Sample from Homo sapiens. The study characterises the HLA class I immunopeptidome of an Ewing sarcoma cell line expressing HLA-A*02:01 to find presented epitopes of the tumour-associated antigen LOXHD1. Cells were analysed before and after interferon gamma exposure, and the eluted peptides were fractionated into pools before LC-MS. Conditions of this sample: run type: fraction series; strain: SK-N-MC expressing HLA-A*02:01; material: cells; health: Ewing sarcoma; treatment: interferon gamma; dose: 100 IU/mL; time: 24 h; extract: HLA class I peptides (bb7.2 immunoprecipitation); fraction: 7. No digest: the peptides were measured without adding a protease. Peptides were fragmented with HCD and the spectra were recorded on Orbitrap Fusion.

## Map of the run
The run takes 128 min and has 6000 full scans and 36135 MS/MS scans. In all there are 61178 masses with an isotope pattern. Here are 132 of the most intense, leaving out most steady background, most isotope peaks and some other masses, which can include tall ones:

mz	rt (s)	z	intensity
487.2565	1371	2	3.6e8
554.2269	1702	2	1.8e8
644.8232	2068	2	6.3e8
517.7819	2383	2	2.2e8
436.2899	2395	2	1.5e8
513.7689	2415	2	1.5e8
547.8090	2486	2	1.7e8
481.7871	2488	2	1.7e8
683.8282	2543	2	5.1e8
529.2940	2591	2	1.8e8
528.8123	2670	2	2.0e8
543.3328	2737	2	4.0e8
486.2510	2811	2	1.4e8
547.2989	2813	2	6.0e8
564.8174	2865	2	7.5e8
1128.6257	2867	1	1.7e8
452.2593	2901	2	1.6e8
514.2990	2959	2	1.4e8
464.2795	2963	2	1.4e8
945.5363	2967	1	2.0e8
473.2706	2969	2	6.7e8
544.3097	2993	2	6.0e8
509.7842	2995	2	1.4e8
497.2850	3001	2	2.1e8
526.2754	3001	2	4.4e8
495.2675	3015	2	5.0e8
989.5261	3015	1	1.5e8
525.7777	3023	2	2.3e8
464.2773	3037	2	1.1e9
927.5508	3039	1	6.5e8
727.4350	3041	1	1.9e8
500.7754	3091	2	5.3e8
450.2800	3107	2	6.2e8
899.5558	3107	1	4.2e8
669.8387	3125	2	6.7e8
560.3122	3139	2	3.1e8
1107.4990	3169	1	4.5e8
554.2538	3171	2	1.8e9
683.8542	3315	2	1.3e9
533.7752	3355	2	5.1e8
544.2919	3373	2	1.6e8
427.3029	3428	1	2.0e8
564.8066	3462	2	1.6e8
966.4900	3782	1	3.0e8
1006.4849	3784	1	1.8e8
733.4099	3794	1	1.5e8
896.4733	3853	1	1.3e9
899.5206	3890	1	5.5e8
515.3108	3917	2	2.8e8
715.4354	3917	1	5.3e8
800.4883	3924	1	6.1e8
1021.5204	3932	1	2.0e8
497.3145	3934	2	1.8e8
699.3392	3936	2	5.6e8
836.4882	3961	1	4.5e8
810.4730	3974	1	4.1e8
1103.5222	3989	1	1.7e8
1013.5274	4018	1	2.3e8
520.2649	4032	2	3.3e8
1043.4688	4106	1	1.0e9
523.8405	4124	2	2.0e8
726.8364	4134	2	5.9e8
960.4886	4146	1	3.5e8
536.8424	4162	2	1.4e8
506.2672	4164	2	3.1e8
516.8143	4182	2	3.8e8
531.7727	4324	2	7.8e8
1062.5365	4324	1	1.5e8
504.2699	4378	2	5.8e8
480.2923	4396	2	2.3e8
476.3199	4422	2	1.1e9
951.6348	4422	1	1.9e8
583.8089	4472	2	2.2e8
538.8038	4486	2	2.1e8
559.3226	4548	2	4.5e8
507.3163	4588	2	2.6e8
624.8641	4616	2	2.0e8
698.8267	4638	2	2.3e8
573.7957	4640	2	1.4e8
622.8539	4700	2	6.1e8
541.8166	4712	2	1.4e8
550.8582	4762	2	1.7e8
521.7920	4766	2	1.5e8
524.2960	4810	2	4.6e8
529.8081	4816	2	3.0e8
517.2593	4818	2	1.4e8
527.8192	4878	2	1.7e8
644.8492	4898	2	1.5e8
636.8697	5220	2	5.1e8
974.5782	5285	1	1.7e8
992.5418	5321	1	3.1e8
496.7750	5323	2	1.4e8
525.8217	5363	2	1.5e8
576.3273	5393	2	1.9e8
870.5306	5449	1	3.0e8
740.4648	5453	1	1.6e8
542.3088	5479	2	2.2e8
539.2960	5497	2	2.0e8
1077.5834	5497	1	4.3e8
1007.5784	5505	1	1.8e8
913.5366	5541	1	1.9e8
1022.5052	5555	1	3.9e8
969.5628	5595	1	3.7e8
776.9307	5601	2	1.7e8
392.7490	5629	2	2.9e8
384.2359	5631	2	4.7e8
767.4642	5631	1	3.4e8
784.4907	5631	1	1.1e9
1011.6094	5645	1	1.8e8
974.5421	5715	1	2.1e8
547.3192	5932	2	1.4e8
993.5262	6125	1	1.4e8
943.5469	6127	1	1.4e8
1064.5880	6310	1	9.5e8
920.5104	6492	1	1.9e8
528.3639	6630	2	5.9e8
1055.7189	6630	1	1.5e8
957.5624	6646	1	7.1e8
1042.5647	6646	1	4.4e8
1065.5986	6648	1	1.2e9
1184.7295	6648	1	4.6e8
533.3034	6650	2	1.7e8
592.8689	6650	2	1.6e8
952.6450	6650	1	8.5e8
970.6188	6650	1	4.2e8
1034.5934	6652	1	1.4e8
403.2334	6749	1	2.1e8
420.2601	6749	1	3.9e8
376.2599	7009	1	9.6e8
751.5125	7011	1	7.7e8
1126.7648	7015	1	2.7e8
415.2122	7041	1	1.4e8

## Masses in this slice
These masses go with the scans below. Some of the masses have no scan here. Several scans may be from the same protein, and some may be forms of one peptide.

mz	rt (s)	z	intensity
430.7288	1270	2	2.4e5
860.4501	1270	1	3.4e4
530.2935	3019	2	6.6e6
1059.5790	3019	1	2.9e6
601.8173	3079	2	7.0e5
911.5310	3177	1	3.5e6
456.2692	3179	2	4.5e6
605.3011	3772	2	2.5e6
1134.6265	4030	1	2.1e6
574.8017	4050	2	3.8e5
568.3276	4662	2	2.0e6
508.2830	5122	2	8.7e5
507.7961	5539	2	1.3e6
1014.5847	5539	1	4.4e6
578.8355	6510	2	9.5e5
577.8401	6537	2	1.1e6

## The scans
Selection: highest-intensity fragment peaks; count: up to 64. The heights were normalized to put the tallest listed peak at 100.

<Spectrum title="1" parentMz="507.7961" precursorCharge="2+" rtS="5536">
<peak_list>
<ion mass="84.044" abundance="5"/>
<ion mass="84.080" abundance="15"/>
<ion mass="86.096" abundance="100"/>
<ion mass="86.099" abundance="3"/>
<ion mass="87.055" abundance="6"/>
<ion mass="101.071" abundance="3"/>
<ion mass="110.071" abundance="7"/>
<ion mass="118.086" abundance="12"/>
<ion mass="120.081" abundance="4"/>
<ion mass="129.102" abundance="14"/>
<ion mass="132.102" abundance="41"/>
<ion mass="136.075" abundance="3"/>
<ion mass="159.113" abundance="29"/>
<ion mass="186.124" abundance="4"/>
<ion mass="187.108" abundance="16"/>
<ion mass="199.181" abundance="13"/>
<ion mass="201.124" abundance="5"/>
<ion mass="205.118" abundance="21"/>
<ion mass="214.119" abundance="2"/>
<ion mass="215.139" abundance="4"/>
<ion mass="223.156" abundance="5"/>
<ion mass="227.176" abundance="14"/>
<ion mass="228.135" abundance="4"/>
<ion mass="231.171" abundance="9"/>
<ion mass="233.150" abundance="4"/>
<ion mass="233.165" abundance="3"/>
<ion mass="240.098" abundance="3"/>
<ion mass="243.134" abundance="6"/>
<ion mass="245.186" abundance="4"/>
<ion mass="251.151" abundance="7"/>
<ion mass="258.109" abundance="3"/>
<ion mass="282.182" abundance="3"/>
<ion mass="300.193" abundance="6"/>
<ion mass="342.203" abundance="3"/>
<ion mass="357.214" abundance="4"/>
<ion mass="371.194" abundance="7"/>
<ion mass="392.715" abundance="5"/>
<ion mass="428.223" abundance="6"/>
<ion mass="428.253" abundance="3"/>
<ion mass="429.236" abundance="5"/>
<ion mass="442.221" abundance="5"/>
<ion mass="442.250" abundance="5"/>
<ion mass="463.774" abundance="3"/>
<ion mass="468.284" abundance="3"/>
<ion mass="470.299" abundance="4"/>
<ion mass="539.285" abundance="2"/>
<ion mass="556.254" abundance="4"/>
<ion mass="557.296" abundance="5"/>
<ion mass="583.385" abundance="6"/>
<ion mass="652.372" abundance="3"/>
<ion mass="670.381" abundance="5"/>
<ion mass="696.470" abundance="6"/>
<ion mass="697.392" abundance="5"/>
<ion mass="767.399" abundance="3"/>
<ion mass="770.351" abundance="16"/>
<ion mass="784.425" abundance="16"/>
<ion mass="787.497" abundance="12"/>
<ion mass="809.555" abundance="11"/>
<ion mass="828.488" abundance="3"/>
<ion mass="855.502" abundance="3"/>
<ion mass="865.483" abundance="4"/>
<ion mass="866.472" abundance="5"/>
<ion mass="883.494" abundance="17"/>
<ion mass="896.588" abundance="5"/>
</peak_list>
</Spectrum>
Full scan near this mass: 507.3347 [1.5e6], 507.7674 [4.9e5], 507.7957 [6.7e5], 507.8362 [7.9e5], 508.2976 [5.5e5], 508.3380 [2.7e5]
Fragment assignments: 132.102 [y1 +I] | 231.171 [y2 +V] | 828.488 [y7] | 187.108 [b2 +SV] | 300.193 [b3 +L] | 429.236 [b4 +E] | 557.296 [b5 +Q] | 670.381 [b6 +L] | 784.425 [b7 +N] | 883.494 [b8 +V] | 697.392 [y6-H2O] | 282.182 [b3-H2O] | 539.285 [b5-H2O] | 652.372 [b6-H2O] | 767.399 [b7-NH3] | 865.483 [b8-H2O] | 866.472 [b8-NH3] | 159.113 [a2] | 855.502 [a8] | 186.124 [internal NV-CO] | 214.119 [internal NV] | 215.139 [internal LE-CO] | 228.135 [internal LN] | 240.098 [internal EQ-H2O] | 243.134 [internal LE] | 258.109 [internal EQ] | 342.203 [internal VLE] | 371.194 [internal LEQ] | 84.044 [E-H2O immonium] | 86.096 [L/I immonium] | 87.055 [N immonium] | 101.071 [Q immonium]
First choice: SVLEQLNVI
Reliability: 99%
Apparently also in the isolation window: ILLKDILSV, charge 2, m/z 507.33; its peaks: 118.086 [y1] | 205.118 [y2] | 227.176 [b2] | 583.385 [b5] | 696.470 [b6] | 787.497 [y7] | 809.555 [b7] | 896.588 [b8]

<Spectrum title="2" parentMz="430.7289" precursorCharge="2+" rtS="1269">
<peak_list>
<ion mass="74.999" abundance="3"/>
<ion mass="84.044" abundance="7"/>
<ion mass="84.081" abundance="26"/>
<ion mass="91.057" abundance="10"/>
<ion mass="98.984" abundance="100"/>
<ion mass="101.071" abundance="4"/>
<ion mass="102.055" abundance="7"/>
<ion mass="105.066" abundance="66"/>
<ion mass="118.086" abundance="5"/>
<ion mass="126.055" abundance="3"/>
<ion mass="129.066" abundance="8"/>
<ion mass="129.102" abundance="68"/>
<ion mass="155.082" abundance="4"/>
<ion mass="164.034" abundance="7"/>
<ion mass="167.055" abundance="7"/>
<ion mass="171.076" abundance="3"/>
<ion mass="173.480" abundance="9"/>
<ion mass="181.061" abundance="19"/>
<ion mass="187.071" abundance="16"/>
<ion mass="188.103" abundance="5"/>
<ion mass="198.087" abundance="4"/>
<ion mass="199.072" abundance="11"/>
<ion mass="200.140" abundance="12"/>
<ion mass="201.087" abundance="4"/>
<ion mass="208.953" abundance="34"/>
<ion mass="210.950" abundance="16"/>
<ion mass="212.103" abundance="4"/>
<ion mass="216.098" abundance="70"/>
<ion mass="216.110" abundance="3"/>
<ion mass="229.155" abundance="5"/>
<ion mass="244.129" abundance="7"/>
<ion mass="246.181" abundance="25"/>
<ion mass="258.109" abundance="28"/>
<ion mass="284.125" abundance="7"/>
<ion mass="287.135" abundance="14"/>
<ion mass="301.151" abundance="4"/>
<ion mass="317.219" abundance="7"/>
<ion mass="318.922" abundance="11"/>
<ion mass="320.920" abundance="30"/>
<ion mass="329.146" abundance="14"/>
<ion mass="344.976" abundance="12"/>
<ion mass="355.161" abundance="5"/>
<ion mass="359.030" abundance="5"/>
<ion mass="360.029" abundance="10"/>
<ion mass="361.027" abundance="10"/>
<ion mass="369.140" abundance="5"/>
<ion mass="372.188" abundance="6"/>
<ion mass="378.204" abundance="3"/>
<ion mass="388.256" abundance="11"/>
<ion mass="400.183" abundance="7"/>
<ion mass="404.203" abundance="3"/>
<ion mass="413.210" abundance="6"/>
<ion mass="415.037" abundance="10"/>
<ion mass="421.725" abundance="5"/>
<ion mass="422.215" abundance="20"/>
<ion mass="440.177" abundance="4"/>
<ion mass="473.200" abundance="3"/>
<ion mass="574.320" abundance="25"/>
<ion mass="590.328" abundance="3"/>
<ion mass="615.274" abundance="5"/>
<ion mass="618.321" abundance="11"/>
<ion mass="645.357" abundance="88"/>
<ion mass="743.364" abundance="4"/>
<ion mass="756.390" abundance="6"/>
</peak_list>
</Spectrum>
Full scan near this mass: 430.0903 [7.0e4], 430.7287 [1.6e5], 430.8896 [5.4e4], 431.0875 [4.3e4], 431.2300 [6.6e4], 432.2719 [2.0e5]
Fragment assignments: 118.086 [y1 +V] | 246.181 [y2 +K] | 317.219 [y3 +A] | 388.256 [y4 +A] | 574.320 [y6 +GE] | 645.357 [y7 +A] | 216.098 [b2 +SQ] | 287.135 [b3 +A] | 473.200 [b5 +GE] | 615.274 [b7 +AA] | 743.364 [b8 +K] | 372.188 [b8^2] | 229.155 [y2-NH3] | 756.390 [y8-NH3] | 378.204 [y8-H2O^2] | 198.087 [b2-H2O] | 199.072 [b2-NH3] | 188.103 [a2] | 421.725 [parent-H2O^2] | 422.215 [parent-NH3^2] | 258.109 [internal AGE] | 329.146 [internal AGEA] | 84.044 [E-H2O immonium] | 84.081 [K-NH3 immonium] | 101.071 [Q immonium] | 102.055 [E immonium]
First choice: SQAGEAAKV
Reliability: 99%

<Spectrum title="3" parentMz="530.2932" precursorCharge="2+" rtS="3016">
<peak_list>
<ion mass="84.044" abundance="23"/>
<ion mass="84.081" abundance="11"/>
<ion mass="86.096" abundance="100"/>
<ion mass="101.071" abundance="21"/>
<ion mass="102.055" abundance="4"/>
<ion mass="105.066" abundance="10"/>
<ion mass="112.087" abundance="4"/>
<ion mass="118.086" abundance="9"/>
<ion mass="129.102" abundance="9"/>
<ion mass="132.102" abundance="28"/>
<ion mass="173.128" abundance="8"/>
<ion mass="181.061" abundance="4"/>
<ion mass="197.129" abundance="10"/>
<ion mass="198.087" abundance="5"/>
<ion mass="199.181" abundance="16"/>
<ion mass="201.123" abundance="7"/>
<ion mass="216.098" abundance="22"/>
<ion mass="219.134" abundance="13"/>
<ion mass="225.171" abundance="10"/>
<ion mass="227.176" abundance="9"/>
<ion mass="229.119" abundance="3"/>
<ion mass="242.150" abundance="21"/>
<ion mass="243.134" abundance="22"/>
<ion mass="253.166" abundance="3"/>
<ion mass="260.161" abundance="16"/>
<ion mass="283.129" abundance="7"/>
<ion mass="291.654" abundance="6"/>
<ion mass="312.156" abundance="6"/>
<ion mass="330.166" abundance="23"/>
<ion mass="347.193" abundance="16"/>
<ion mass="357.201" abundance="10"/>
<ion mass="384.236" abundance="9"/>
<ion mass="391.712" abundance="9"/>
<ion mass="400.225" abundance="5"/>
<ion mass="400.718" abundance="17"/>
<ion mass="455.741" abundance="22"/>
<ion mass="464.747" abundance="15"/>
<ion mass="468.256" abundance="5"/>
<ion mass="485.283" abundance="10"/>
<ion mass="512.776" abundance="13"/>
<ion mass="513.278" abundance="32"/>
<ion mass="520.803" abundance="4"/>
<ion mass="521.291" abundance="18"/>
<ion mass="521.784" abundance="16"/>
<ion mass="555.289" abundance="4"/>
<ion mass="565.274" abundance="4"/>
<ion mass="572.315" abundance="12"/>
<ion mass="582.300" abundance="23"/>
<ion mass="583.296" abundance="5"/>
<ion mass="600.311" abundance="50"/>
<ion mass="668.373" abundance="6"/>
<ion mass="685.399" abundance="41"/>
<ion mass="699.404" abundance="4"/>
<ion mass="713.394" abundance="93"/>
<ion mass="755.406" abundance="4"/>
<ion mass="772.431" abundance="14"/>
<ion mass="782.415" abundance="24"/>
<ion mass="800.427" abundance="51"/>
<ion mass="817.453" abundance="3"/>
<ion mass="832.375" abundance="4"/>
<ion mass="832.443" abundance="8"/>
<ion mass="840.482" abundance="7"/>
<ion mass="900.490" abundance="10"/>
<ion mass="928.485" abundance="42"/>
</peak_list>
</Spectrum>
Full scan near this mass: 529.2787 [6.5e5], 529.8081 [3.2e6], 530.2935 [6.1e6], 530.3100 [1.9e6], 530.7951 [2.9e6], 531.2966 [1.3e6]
Fragment assignments: 132.102 [y1 +L] | 260.161 [y2 +Q] | 347.193 [y3 +S] | 384.236 [b3 +RIN] | 513.278 [b4 +E] | 600.311 [b5 +S] | 713.394 [b6 +L] | 357.201 [b6^2] | 800.427 [b7 +S] | 400.718 [b7^2] | 928.485 [b8 +Q] | 464.747 [b8^2] | 242.150 [y2-H2O] | 243.134 [y2-NH3] | 330.166 [y3-NH3] | 253.166 [b2-NH3] | 582.300 [b5-H2O] | 291.654 [b5-H2O^2] | 782.415 [b7-H2O] | 391.712 [b7-H2O^2] | 455.741 [b8-H2O^2] | 485.283 [a4] | 572.315 [a5] | 685.399 [a6] | 772.431 [a7] | 900.490 [a8] | 521.291 [parent-H2O^2] | 521.784 [parent-NH3^2] | 173.128 [internal SL-CO] | 198.087 [internal SQ-H2O] | 201.123 [internal SL] | 216.098 [internal SQ] | 84.044 [E-H2O immonium] | 86.096 [L/I immonium] | 101.071 [Q immonium] | 102.055 [E immonium] | 112.087 [R-NH3 immonium]
First choice: RINESLSQL
Reliability: 99%

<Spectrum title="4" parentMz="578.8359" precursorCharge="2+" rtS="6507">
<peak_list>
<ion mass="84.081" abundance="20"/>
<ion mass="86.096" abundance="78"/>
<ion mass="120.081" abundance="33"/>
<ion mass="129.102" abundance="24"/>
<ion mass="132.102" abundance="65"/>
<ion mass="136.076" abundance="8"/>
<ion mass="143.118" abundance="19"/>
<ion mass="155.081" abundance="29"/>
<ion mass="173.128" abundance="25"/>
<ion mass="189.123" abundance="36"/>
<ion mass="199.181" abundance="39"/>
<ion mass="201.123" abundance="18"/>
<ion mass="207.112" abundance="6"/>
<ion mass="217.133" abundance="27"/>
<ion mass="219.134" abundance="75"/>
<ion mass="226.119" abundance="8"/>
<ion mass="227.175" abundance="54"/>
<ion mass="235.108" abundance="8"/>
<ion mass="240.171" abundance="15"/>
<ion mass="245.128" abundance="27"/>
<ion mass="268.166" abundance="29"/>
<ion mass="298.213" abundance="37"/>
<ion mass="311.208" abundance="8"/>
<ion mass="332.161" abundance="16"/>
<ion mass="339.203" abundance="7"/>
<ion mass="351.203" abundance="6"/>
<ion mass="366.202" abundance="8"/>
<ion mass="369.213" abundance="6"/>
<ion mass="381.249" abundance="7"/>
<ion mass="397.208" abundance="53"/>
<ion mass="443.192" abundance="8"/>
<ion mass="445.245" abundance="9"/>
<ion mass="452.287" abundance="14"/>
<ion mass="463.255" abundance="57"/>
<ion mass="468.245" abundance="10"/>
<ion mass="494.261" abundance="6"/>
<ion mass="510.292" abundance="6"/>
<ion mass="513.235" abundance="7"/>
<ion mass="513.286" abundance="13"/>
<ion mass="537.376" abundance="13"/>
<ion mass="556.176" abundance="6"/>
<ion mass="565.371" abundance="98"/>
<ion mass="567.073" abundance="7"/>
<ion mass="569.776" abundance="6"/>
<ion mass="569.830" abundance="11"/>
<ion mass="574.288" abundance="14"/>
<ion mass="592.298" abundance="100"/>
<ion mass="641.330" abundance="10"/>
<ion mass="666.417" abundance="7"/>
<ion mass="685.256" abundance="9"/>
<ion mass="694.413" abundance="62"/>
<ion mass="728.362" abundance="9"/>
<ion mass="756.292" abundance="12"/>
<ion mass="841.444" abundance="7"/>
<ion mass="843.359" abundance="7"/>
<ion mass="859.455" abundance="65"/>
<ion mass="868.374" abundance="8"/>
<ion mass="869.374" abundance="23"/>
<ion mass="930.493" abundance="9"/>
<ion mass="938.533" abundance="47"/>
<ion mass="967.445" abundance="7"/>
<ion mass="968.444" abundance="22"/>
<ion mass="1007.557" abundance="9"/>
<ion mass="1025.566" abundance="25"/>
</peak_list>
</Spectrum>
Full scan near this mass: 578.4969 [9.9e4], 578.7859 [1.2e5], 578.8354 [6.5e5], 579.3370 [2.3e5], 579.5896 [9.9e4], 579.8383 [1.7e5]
Fragment assignments: 132.102 [y1 +L] | 219.134 [y2 +S] | 366.202 [y3 +F] | 463.255 [y4 +P] | 592.298 [y5 +E] | 859.455 [y8 +PGI] | 930.493 [y9 +A] | 227.175 [b2 +IL] | 298.213 [b3 +A] | 452.287 [b5 +PG] | 565.371 [b6 +I] | 694.413 [b7 +E] | 938.533 [b9 +PF] | 1025.566 [b10 +S] | 201.123 [y2-H2O] | 445.245 [y4-H2O] | 574.288 [y5-H2O] | 841.444 [y8-H2O] | 1007.557 [b10-H2O] | 199.181 [a2] | 537.376 [a6] | 666.417 [a7] | 569.830 [parent-H2O^2] | 155.081 [internal PG] | 207.112 [internal FS-CO] | 217.133 [internal PF-CO] | 226.119 [internal APG] | 235.108 [internal FS] | 245.128 [internal PF] | 268.166 [internal PGI] | 332.161 [internal PFS] | 339.203 [internal LAPG] | 397.208 [internal PGIE] | 494.261 [internal PGIEP] | 641.330 [internal PGIEPF] | 86.096 [L/I immonium] | 120.081 [F immonium]
First choice: ILAPGIEPFSL
Reliability: 99%

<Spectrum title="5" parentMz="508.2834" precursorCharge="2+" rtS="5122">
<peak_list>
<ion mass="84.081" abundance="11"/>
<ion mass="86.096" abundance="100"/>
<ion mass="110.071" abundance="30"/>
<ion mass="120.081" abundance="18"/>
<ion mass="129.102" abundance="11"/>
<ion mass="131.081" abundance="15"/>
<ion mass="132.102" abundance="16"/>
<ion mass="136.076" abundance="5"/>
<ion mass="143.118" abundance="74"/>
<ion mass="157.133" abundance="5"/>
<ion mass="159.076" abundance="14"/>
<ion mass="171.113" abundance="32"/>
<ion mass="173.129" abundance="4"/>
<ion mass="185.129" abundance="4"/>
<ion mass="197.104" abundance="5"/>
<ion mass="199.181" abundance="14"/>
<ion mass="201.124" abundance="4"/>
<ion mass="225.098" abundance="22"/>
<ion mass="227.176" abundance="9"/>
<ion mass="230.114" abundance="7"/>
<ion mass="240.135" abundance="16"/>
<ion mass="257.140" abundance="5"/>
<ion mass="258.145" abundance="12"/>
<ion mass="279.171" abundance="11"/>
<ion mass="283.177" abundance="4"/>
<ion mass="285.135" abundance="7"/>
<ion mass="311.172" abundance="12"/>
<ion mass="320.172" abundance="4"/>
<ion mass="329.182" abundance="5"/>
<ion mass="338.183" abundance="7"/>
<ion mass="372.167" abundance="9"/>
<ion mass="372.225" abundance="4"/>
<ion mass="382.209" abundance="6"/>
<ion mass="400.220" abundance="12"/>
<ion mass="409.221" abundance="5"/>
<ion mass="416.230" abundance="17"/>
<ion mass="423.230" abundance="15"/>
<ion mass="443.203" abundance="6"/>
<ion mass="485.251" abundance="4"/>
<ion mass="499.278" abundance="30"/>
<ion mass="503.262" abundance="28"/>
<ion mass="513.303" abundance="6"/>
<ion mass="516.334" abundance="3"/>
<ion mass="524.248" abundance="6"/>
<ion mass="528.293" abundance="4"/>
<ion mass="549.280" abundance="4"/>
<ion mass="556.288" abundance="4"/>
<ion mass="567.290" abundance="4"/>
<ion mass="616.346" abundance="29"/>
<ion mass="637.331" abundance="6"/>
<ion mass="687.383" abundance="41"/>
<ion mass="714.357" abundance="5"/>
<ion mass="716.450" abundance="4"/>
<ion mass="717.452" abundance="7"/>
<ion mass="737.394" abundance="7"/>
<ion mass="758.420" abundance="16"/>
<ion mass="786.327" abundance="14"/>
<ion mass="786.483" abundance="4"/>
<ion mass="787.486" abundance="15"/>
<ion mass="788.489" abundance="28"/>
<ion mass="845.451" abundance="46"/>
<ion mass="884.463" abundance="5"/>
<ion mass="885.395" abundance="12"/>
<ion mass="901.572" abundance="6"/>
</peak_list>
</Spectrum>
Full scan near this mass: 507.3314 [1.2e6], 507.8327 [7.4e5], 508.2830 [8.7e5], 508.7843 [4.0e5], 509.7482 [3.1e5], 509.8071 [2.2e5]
Fragment assignments: 132.102 [y1 +L] | 279.171 [y2 +F] | 416.230 [y3 +H] | 503.262 [y4 +S] | 616.346 [y5 +I] | 687.383 [y6 +A] | 758.420 [y7 +A] | 845.451 [y8 +S] | 423.230 [y8^2] | 171.113 [b2 +GL] | 258.145 [b3 +S] | 329.182 [b4 +A] | 400.220 [b5 +A] | 513.303 [b6 +I] | 737.394 [b8 +SH] | 884.463 [b9 +F] | 485.251 [y4-H2O] | 240.135 [b3-H2O] | 311.172 [b4-H2O] | 382.209 [b5-H2O] | 143.118 [a2] | 372.225 [a5] | 499.278 [parent-H2O^2] | 131.081 [internal SA-CO] | 157.133 [internal AI-CO] | 159.076 [internal SA] | 173.129 [internal LS-CO] | 185.129 [internal AI] | 197.104 [internal SH-CO] | 201.124 [internal LS] | 225.098 [internal SH] | 230.114 [internal SAA] | 257.140 [internal HF-CO] | 285.135 [internal HF] | 320.172 [internal ISH-H2O] | 338.183 [internal ISH] | 372.167 [internal SHF] | 409.221 [internal AISH] | 86.096 [L/I immonium] | 110.071 [H immonium] | 120.081 [F immonium]
First choice: GLSAAISHFL
Reliability: 99%

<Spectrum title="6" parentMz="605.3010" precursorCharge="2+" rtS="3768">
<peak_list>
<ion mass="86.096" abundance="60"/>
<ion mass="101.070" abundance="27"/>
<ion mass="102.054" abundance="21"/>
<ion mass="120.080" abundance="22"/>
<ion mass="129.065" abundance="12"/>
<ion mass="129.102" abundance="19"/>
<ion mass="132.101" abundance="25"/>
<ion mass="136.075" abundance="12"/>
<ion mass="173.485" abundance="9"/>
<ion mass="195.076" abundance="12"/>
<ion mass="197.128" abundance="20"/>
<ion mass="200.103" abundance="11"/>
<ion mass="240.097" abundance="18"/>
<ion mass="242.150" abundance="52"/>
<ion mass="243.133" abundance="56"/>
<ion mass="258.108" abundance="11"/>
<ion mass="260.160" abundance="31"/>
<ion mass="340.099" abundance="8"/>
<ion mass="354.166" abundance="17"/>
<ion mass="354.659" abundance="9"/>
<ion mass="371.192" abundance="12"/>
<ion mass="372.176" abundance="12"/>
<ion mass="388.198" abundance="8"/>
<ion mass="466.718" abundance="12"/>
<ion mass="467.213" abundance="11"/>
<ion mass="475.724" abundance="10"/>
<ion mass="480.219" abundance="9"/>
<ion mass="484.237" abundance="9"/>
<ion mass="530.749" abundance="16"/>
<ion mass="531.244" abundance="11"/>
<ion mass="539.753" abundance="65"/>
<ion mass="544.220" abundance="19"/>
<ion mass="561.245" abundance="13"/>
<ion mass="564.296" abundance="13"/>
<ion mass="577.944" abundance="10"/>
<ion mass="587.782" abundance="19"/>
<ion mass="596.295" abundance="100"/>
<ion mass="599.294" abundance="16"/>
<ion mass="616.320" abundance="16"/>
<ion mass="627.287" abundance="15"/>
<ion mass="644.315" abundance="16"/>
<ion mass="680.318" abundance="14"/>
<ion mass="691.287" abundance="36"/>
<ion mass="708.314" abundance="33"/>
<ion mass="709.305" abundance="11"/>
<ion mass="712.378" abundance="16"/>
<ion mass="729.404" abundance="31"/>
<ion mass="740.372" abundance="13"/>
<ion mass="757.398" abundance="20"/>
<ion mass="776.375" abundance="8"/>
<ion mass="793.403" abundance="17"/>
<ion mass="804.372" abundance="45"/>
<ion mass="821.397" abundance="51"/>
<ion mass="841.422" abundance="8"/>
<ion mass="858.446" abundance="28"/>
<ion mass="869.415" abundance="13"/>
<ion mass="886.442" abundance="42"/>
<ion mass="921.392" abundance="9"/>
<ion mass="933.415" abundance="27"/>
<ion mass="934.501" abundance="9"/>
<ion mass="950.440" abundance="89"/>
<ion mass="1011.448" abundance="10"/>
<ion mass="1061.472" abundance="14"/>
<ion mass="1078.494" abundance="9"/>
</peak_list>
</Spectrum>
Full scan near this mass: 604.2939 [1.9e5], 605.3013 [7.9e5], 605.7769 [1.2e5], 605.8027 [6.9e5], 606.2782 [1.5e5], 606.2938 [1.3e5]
Fragment assignments: 132.101 [y1 +L] | 260.160 [y2 +Q] | 934.501 [y7] | 561.245 [b4] | 708.314 [b5 +F] | 354.659 [b5^2] | 821.397 [b6 +L] | 950.440 [b7 +E] | 475.724 [b7^2] | 1078.494 [b8 +Q] | 539.753 [b8^2] | 242.150 [y2-H2O] | 243.133 [y2-NH3] | 371.192 [y3-H2O] | 372.176 [y3-NH3] | 544.220 [b4-NH3] | 644.315 [b5-CH4SO] | 691.287 [b5-NH3] | 757.398 [b6-CH4SO] | 804.372 [b6-NH3] | 886.442 [b7-CH4SO] | 933.415 [b7-NH3] | 466.718 [b7-H2O^2] | 467.213 [b7-NH3^2] | 1061.472 [b8-NH3] | 530.749 [b8-H2O^2] | 531.244 [b8-NH3^2] | 101.070 [a1] | 680.318 [a5] | 793.403 [a6] | 596.295 [parent-H2O^2] | 240.097 [internal EQ-H2O] | 258.108 [internal EQ] | 86.096 [L/I immonium] | 102.054 [E immonium] | 120.080 [F immonium]
First choice: QM[Oxidation]REFLEQL
Reliability: 99%

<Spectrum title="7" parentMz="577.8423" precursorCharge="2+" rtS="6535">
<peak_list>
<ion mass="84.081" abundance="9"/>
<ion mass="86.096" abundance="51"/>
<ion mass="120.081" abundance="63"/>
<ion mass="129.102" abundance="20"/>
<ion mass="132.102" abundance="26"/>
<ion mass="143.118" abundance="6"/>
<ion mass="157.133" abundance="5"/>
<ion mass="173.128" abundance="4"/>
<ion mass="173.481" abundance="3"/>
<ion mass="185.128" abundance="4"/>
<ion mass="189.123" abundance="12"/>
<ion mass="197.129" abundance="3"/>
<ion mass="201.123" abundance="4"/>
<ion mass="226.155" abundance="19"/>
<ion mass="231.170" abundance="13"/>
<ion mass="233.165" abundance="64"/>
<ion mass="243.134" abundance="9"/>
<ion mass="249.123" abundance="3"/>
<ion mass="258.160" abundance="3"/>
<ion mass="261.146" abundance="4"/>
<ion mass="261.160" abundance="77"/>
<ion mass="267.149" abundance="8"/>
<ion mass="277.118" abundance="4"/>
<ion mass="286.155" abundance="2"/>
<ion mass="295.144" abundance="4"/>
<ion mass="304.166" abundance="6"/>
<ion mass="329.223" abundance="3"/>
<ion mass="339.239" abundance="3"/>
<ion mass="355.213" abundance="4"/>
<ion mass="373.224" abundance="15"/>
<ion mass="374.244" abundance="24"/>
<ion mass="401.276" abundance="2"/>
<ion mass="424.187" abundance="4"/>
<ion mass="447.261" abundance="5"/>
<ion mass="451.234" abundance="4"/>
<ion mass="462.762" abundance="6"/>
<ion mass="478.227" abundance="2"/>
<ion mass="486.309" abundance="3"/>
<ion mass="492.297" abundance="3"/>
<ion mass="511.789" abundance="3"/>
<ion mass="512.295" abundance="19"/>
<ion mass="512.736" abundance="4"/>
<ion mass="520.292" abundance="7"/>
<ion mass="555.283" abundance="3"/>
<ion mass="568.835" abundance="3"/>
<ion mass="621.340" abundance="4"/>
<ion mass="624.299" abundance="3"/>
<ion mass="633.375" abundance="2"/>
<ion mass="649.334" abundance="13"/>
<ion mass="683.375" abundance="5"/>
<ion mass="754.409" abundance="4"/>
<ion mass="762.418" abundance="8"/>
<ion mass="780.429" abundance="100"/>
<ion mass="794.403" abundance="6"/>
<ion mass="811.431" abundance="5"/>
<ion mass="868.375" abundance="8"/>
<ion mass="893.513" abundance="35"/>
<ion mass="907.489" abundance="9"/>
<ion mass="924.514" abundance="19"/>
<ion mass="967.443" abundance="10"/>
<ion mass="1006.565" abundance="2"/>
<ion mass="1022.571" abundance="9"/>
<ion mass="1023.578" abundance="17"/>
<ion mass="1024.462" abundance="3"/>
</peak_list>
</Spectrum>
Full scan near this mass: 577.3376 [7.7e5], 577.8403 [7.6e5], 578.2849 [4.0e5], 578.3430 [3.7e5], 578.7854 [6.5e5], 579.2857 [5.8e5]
Fragment assignments: 132.102 [y1 +L] | 231.170 [y2 +V] | 401.276 [y4 +GL] | 185.128 [b2 +AL] | 754.409 [b7] | 811.431 [b8 +G] | 924.514 [b9 +L] | 1023.578 [b10 +V] | 624.299 [b6-NH3] | 794.403 [b8-NH3] | 907.489 [b9-NH3] | 1006.565 [b10-NH3] | 157.133 [a2] | 568.835 [parent-H2O^2] | 86.096 [L/I immonium]
First choice: ALLDNNIGLVL
Reliability: 99%
Apparently also in the isolation window: FLIPKFFEL, charge 2, m/z 577.34; its peaks: 261.146 [y2] | 261.160 [b2] | 374.244 [b3] | 555.283 [y4] | 683.375 [y5] | 780.429 [y6] | 893.513 [y7] | 1022.571 [b8]

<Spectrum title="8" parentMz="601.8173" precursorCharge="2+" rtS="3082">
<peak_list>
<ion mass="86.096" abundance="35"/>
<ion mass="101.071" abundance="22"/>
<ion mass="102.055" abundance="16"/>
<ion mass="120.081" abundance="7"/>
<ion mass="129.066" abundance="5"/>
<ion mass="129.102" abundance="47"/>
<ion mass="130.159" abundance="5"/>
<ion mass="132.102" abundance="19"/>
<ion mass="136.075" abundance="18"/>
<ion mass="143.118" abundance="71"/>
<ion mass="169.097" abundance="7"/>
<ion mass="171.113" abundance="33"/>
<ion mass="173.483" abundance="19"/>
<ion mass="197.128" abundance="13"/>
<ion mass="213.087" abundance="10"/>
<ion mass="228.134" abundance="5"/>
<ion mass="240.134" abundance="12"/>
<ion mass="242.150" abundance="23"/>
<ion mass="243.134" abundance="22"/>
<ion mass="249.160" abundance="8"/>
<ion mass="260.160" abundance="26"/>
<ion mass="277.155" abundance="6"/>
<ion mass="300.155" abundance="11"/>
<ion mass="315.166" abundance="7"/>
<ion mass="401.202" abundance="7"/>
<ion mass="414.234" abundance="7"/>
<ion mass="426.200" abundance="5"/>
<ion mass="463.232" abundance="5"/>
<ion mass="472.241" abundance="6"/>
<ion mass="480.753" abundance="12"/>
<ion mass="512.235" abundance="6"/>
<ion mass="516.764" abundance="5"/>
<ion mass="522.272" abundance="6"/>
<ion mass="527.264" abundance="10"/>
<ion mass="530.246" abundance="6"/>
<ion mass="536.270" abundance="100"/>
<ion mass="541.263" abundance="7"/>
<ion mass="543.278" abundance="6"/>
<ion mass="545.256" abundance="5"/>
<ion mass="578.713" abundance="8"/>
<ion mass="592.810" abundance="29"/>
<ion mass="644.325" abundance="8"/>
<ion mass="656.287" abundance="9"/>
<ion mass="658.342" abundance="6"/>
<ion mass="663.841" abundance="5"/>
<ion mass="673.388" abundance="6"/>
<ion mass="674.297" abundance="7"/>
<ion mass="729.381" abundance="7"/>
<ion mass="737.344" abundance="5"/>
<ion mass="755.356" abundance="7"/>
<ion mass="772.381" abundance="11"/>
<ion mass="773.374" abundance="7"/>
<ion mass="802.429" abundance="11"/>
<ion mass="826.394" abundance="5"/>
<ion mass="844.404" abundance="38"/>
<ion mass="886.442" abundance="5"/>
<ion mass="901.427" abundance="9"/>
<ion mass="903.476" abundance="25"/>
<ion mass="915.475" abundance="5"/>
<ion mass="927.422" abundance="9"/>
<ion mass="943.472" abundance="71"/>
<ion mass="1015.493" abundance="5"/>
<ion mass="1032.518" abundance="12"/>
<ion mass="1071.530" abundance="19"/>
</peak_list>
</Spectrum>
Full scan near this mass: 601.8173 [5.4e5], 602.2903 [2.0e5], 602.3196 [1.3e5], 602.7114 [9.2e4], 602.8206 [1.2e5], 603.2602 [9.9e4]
Fragment assignments: 132.102 [y1 +L] | 260.160 [y2 +Q] | 673.388 [y6] | 802.429 [y7 +E] | 903.476 [y8 +T] | 1032.518 [y9 +E] | 516.764 [y9^2] | 171.113 [b2 +GL] | 300.155 [b3 +E] | 401.202 [b4 +T] | 530.246 [b5 +E] | 658.342 [b6 +K] | 729.381 [b7 +A] | 844.404 [b8 +D] | 943.472 [b9 +V] | 472.241 [b9^2] | 1071.530 [b10 +Q] | 536.270 [b10^2] | 242.150 [y2-H2O] | 243.134 [y2-NH3] | 1015.493 [y9-NH3] | 512.235 [b5-H2O] | 826.394 [b8-H2O] | 463.232 [b9-H2O^2] | 527.264 [b10-H2O^2] | 143.118 [a2] | 915.475 [a9] | 592.810 [parent-H2O^2] | 228.134 [internal VQ] | 315.166 [internal KAD] | 414.234 [internal KADV] | 86.096 [L/I immonium] | 101.071 [Q immonium] | 102.055 [E immonium]
First choice: GLETEKADVQL
Reliability: 99%

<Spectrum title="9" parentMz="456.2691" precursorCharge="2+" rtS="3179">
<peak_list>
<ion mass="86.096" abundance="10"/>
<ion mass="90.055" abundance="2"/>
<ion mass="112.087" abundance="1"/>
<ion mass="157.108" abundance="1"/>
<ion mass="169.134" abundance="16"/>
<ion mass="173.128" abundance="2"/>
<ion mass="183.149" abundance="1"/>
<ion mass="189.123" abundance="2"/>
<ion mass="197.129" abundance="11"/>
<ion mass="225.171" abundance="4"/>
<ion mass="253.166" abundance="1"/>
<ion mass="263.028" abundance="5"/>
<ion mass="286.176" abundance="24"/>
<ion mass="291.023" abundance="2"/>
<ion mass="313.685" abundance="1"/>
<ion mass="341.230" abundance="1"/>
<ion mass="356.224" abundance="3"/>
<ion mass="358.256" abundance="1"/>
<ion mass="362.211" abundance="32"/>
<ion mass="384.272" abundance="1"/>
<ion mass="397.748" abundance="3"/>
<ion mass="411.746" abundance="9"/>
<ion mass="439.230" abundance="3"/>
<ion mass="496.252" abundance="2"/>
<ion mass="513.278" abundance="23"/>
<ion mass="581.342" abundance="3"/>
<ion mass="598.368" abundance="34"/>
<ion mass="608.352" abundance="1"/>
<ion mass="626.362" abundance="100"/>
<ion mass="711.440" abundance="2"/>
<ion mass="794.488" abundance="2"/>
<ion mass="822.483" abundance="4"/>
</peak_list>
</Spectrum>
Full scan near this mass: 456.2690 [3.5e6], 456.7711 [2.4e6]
Fragment assignments: 90.055 [y1 +A] | 189.123 [y2 +V] | 286.176 [y3 +P] | 341.230 [b3 +RIA] | 513.278 [b5 +DG] | 626.362 [b6 +L] | 313.685 [b6^2] | 362.211 [b7^2 +P] | 822.483 [b8 +V] | 411.746 [b8^2] | 253.166 [b2-NH3] | 439.230 [b4-NH3] | 496.252 [b5-NH3] | 608.352 [b6-H2O] | 598.368 [a6] | 794.488 [a8] | 169.134 [internal PV-CO] | 197.129 [internal PV] | 86.096 [L/I immonium] | 112.087 [R-NH3 immonium]
First choice: RIADGLPVA
Reliability: 99%

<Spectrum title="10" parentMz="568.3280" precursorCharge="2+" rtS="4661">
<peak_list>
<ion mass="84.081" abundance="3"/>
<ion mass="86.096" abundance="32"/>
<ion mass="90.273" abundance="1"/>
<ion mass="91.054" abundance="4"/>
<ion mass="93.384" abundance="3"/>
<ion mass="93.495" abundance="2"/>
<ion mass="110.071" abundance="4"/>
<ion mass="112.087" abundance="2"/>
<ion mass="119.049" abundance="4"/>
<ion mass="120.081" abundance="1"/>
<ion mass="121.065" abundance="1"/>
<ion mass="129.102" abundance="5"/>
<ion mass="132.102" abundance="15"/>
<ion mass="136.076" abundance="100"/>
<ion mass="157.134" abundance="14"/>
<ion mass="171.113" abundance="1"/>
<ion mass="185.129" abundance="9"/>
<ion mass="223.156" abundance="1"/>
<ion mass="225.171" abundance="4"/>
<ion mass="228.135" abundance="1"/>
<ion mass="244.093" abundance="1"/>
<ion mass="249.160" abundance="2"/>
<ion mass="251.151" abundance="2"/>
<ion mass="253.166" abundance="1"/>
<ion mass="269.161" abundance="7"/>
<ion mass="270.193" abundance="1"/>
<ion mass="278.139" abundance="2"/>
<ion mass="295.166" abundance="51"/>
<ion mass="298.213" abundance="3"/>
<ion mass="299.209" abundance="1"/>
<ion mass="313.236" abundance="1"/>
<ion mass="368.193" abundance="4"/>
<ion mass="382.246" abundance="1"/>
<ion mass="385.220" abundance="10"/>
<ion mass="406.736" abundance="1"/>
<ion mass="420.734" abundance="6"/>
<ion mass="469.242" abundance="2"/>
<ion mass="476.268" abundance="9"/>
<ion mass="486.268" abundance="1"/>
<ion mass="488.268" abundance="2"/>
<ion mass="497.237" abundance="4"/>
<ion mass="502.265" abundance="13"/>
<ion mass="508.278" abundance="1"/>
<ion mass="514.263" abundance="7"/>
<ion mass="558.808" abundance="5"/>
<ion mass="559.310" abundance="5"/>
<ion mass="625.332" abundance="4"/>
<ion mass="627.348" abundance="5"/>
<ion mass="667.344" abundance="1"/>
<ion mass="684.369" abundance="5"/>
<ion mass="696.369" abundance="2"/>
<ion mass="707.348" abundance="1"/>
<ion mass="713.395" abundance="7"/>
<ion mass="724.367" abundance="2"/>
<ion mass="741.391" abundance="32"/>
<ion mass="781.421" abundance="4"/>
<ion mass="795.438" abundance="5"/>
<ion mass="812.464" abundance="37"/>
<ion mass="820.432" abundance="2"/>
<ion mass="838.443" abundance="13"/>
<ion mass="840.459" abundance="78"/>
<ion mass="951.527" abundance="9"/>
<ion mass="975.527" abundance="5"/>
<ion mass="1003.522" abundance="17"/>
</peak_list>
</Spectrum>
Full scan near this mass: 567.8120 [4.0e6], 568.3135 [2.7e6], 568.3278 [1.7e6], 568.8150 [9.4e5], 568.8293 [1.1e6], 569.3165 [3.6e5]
Fragment assignments: 132.102 [y1 +I] | 269.161 [y2 +H] | 382.246 [y3 +I] | 625.332 [y5 +DQ] | 781.421 [y7 +GV] | 838.443 [y8 +G] | 951.527 [y9 +L] | 476.268 [y9^2] | 185.129 [b2 +AI] | 298.213 [b3 +L] | 251.151 [y2-H2O] | 820.432 [y8-H2O] | 157.134 [a2] | 228.135 [internal LGG] | 86.096 [L/I immonium] | 110.071 [H immonium]
First choice: AILGGVDQIHI
Reliability: 99%

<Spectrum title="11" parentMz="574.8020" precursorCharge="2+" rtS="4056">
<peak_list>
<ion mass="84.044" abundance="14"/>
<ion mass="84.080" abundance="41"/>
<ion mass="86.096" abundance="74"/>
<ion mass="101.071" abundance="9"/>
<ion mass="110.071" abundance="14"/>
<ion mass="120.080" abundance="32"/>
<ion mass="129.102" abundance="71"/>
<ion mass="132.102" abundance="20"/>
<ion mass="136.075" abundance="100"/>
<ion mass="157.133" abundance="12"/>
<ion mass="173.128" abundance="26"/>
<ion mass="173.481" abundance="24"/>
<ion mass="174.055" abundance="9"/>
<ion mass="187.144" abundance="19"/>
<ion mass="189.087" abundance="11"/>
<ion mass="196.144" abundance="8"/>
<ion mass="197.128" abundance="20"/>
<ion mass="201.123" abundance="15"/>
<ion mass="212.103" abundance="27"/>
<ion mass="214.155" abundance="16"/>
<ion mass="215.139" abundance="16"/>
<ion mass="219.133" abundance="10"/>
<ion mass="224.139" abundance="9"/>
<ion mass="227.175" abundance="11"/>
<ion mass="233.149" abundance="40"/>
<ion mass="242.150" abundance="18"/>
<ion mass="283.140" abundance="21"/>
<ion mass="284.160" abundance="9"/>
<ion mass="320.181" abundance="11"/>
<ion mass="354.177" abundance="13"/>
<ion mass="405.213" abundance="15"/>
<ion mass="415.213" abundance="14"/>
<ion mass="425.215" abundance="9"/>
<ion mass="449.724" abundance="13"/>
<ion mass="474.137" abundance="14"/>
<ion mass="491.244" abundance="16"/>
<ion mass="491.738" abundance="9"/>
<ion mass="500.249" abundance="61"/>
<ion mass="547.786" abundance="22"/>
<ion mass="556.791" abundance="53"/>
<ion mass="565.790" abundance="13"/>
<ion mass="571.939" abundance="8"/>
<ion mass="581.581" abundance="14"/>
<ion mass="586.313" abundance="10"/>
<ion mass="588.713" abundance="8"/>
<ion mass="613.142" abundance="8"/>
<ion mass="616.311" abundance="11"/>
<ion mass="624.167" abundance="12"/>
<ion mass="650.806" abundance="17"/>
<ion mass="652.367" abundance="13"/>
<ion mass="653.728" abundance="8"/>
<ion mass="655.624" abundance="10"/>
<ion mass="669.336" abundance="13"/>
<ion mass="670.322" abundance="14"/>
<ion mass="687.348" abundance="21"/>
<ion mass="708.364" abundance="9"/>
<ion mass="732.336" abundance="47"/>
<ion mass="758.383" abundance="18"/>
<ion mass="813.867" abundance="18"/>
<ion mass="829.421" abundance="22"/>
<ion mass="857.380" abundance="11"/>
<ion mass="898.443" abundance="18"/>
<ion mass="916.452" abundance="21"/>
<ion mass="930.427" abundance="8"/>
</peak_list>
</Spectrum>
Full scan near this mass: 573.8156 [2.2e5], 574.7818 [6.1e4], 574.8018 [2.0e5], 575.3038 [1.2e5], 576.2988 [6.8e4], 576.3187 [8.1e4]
Fragment assignments: 132.102 [y1 +L] | 233.149 [y2 +T] | 320.181 [y3 +S] | 242.150 [b2 +QL] | 405.213 [b3 +Y] | 616.311 [b5 +PN] | 687.348 [b6 +A] | 758.383 [b7 +A] | 829.421 [b8 +A] | 916.452 [b9 +S] | 215.139 [y2-H2O] | 224.139 [b2-H2O] | 669.336 [b6-H2O] | 670.322 [b6-NH3] | 898.443 [b9-H2O] | 101.071 [a1] | 214.155 [a2] | 565.790 [parent-H2O^2] | 283.140 [internal PNA] | 354.177 [internal PNAA] | 425.215 [internal PNAAA] | 84.044 [Q-NH3 immonium] | 86.096 [L/I immonium] | 136.075 [Y immonium]
First choice: QLYPNAAASTL
Reliability: 99%

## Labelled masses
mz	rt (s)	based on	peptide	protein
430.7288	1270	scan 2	SQAGEAAKV	HES1
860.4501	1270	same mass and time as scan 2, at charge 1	SQAGEAAKV	HES1
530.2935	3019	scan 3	RINESLSQL	HES1
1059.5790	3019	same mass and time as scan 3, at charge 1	RINESLSQL	HES1
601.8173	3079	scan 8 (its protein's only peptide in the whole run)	GLETEKADVQL	CAV2 (rests on one peptide)
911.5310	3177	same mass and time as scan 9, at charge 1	RIADGLPVA	PIM3
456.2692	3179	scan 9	RIADGLPVA	PIM3
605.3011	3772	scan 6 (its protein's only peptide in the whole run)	QM[Oxidation]REFLEQL	MIS18BP1 (rests on one peptide)
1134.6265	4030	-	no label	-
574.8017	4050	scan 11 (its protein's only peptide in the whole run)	QLYPNAAASTL	PAPOLG (rests on one peptide)
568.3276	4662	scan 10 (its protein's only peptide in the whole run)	AILGGVDQIHI	FBL (or a close relative) (rests on one peptide)
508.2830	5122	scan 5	GLSAAISHFL	CLUH
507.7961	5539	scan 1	SVLEQLNVI	CLUH
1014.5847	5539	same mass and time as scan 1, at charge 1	SVLEQLNVI	CLUH
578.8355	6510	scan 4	ILAPGIEPFSL	CLUH
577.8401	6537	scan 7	ALLDNNIGLVL	CLUH

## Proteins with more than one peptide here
- Scans 1, 4, 5 and 7: 4 peptides of Clustered mitochondria protein homolog (CLUH, O75153). These scans cover residues 52-62, 836-845, 1104-1114 and 1232-1240 of its 1309 residues.
- Scans 2 and 3: 2 peptides of Transcription factor HES-1 (HES1, Q14469). These scans cover residues 49-57 and 207-215 of its 280 residues.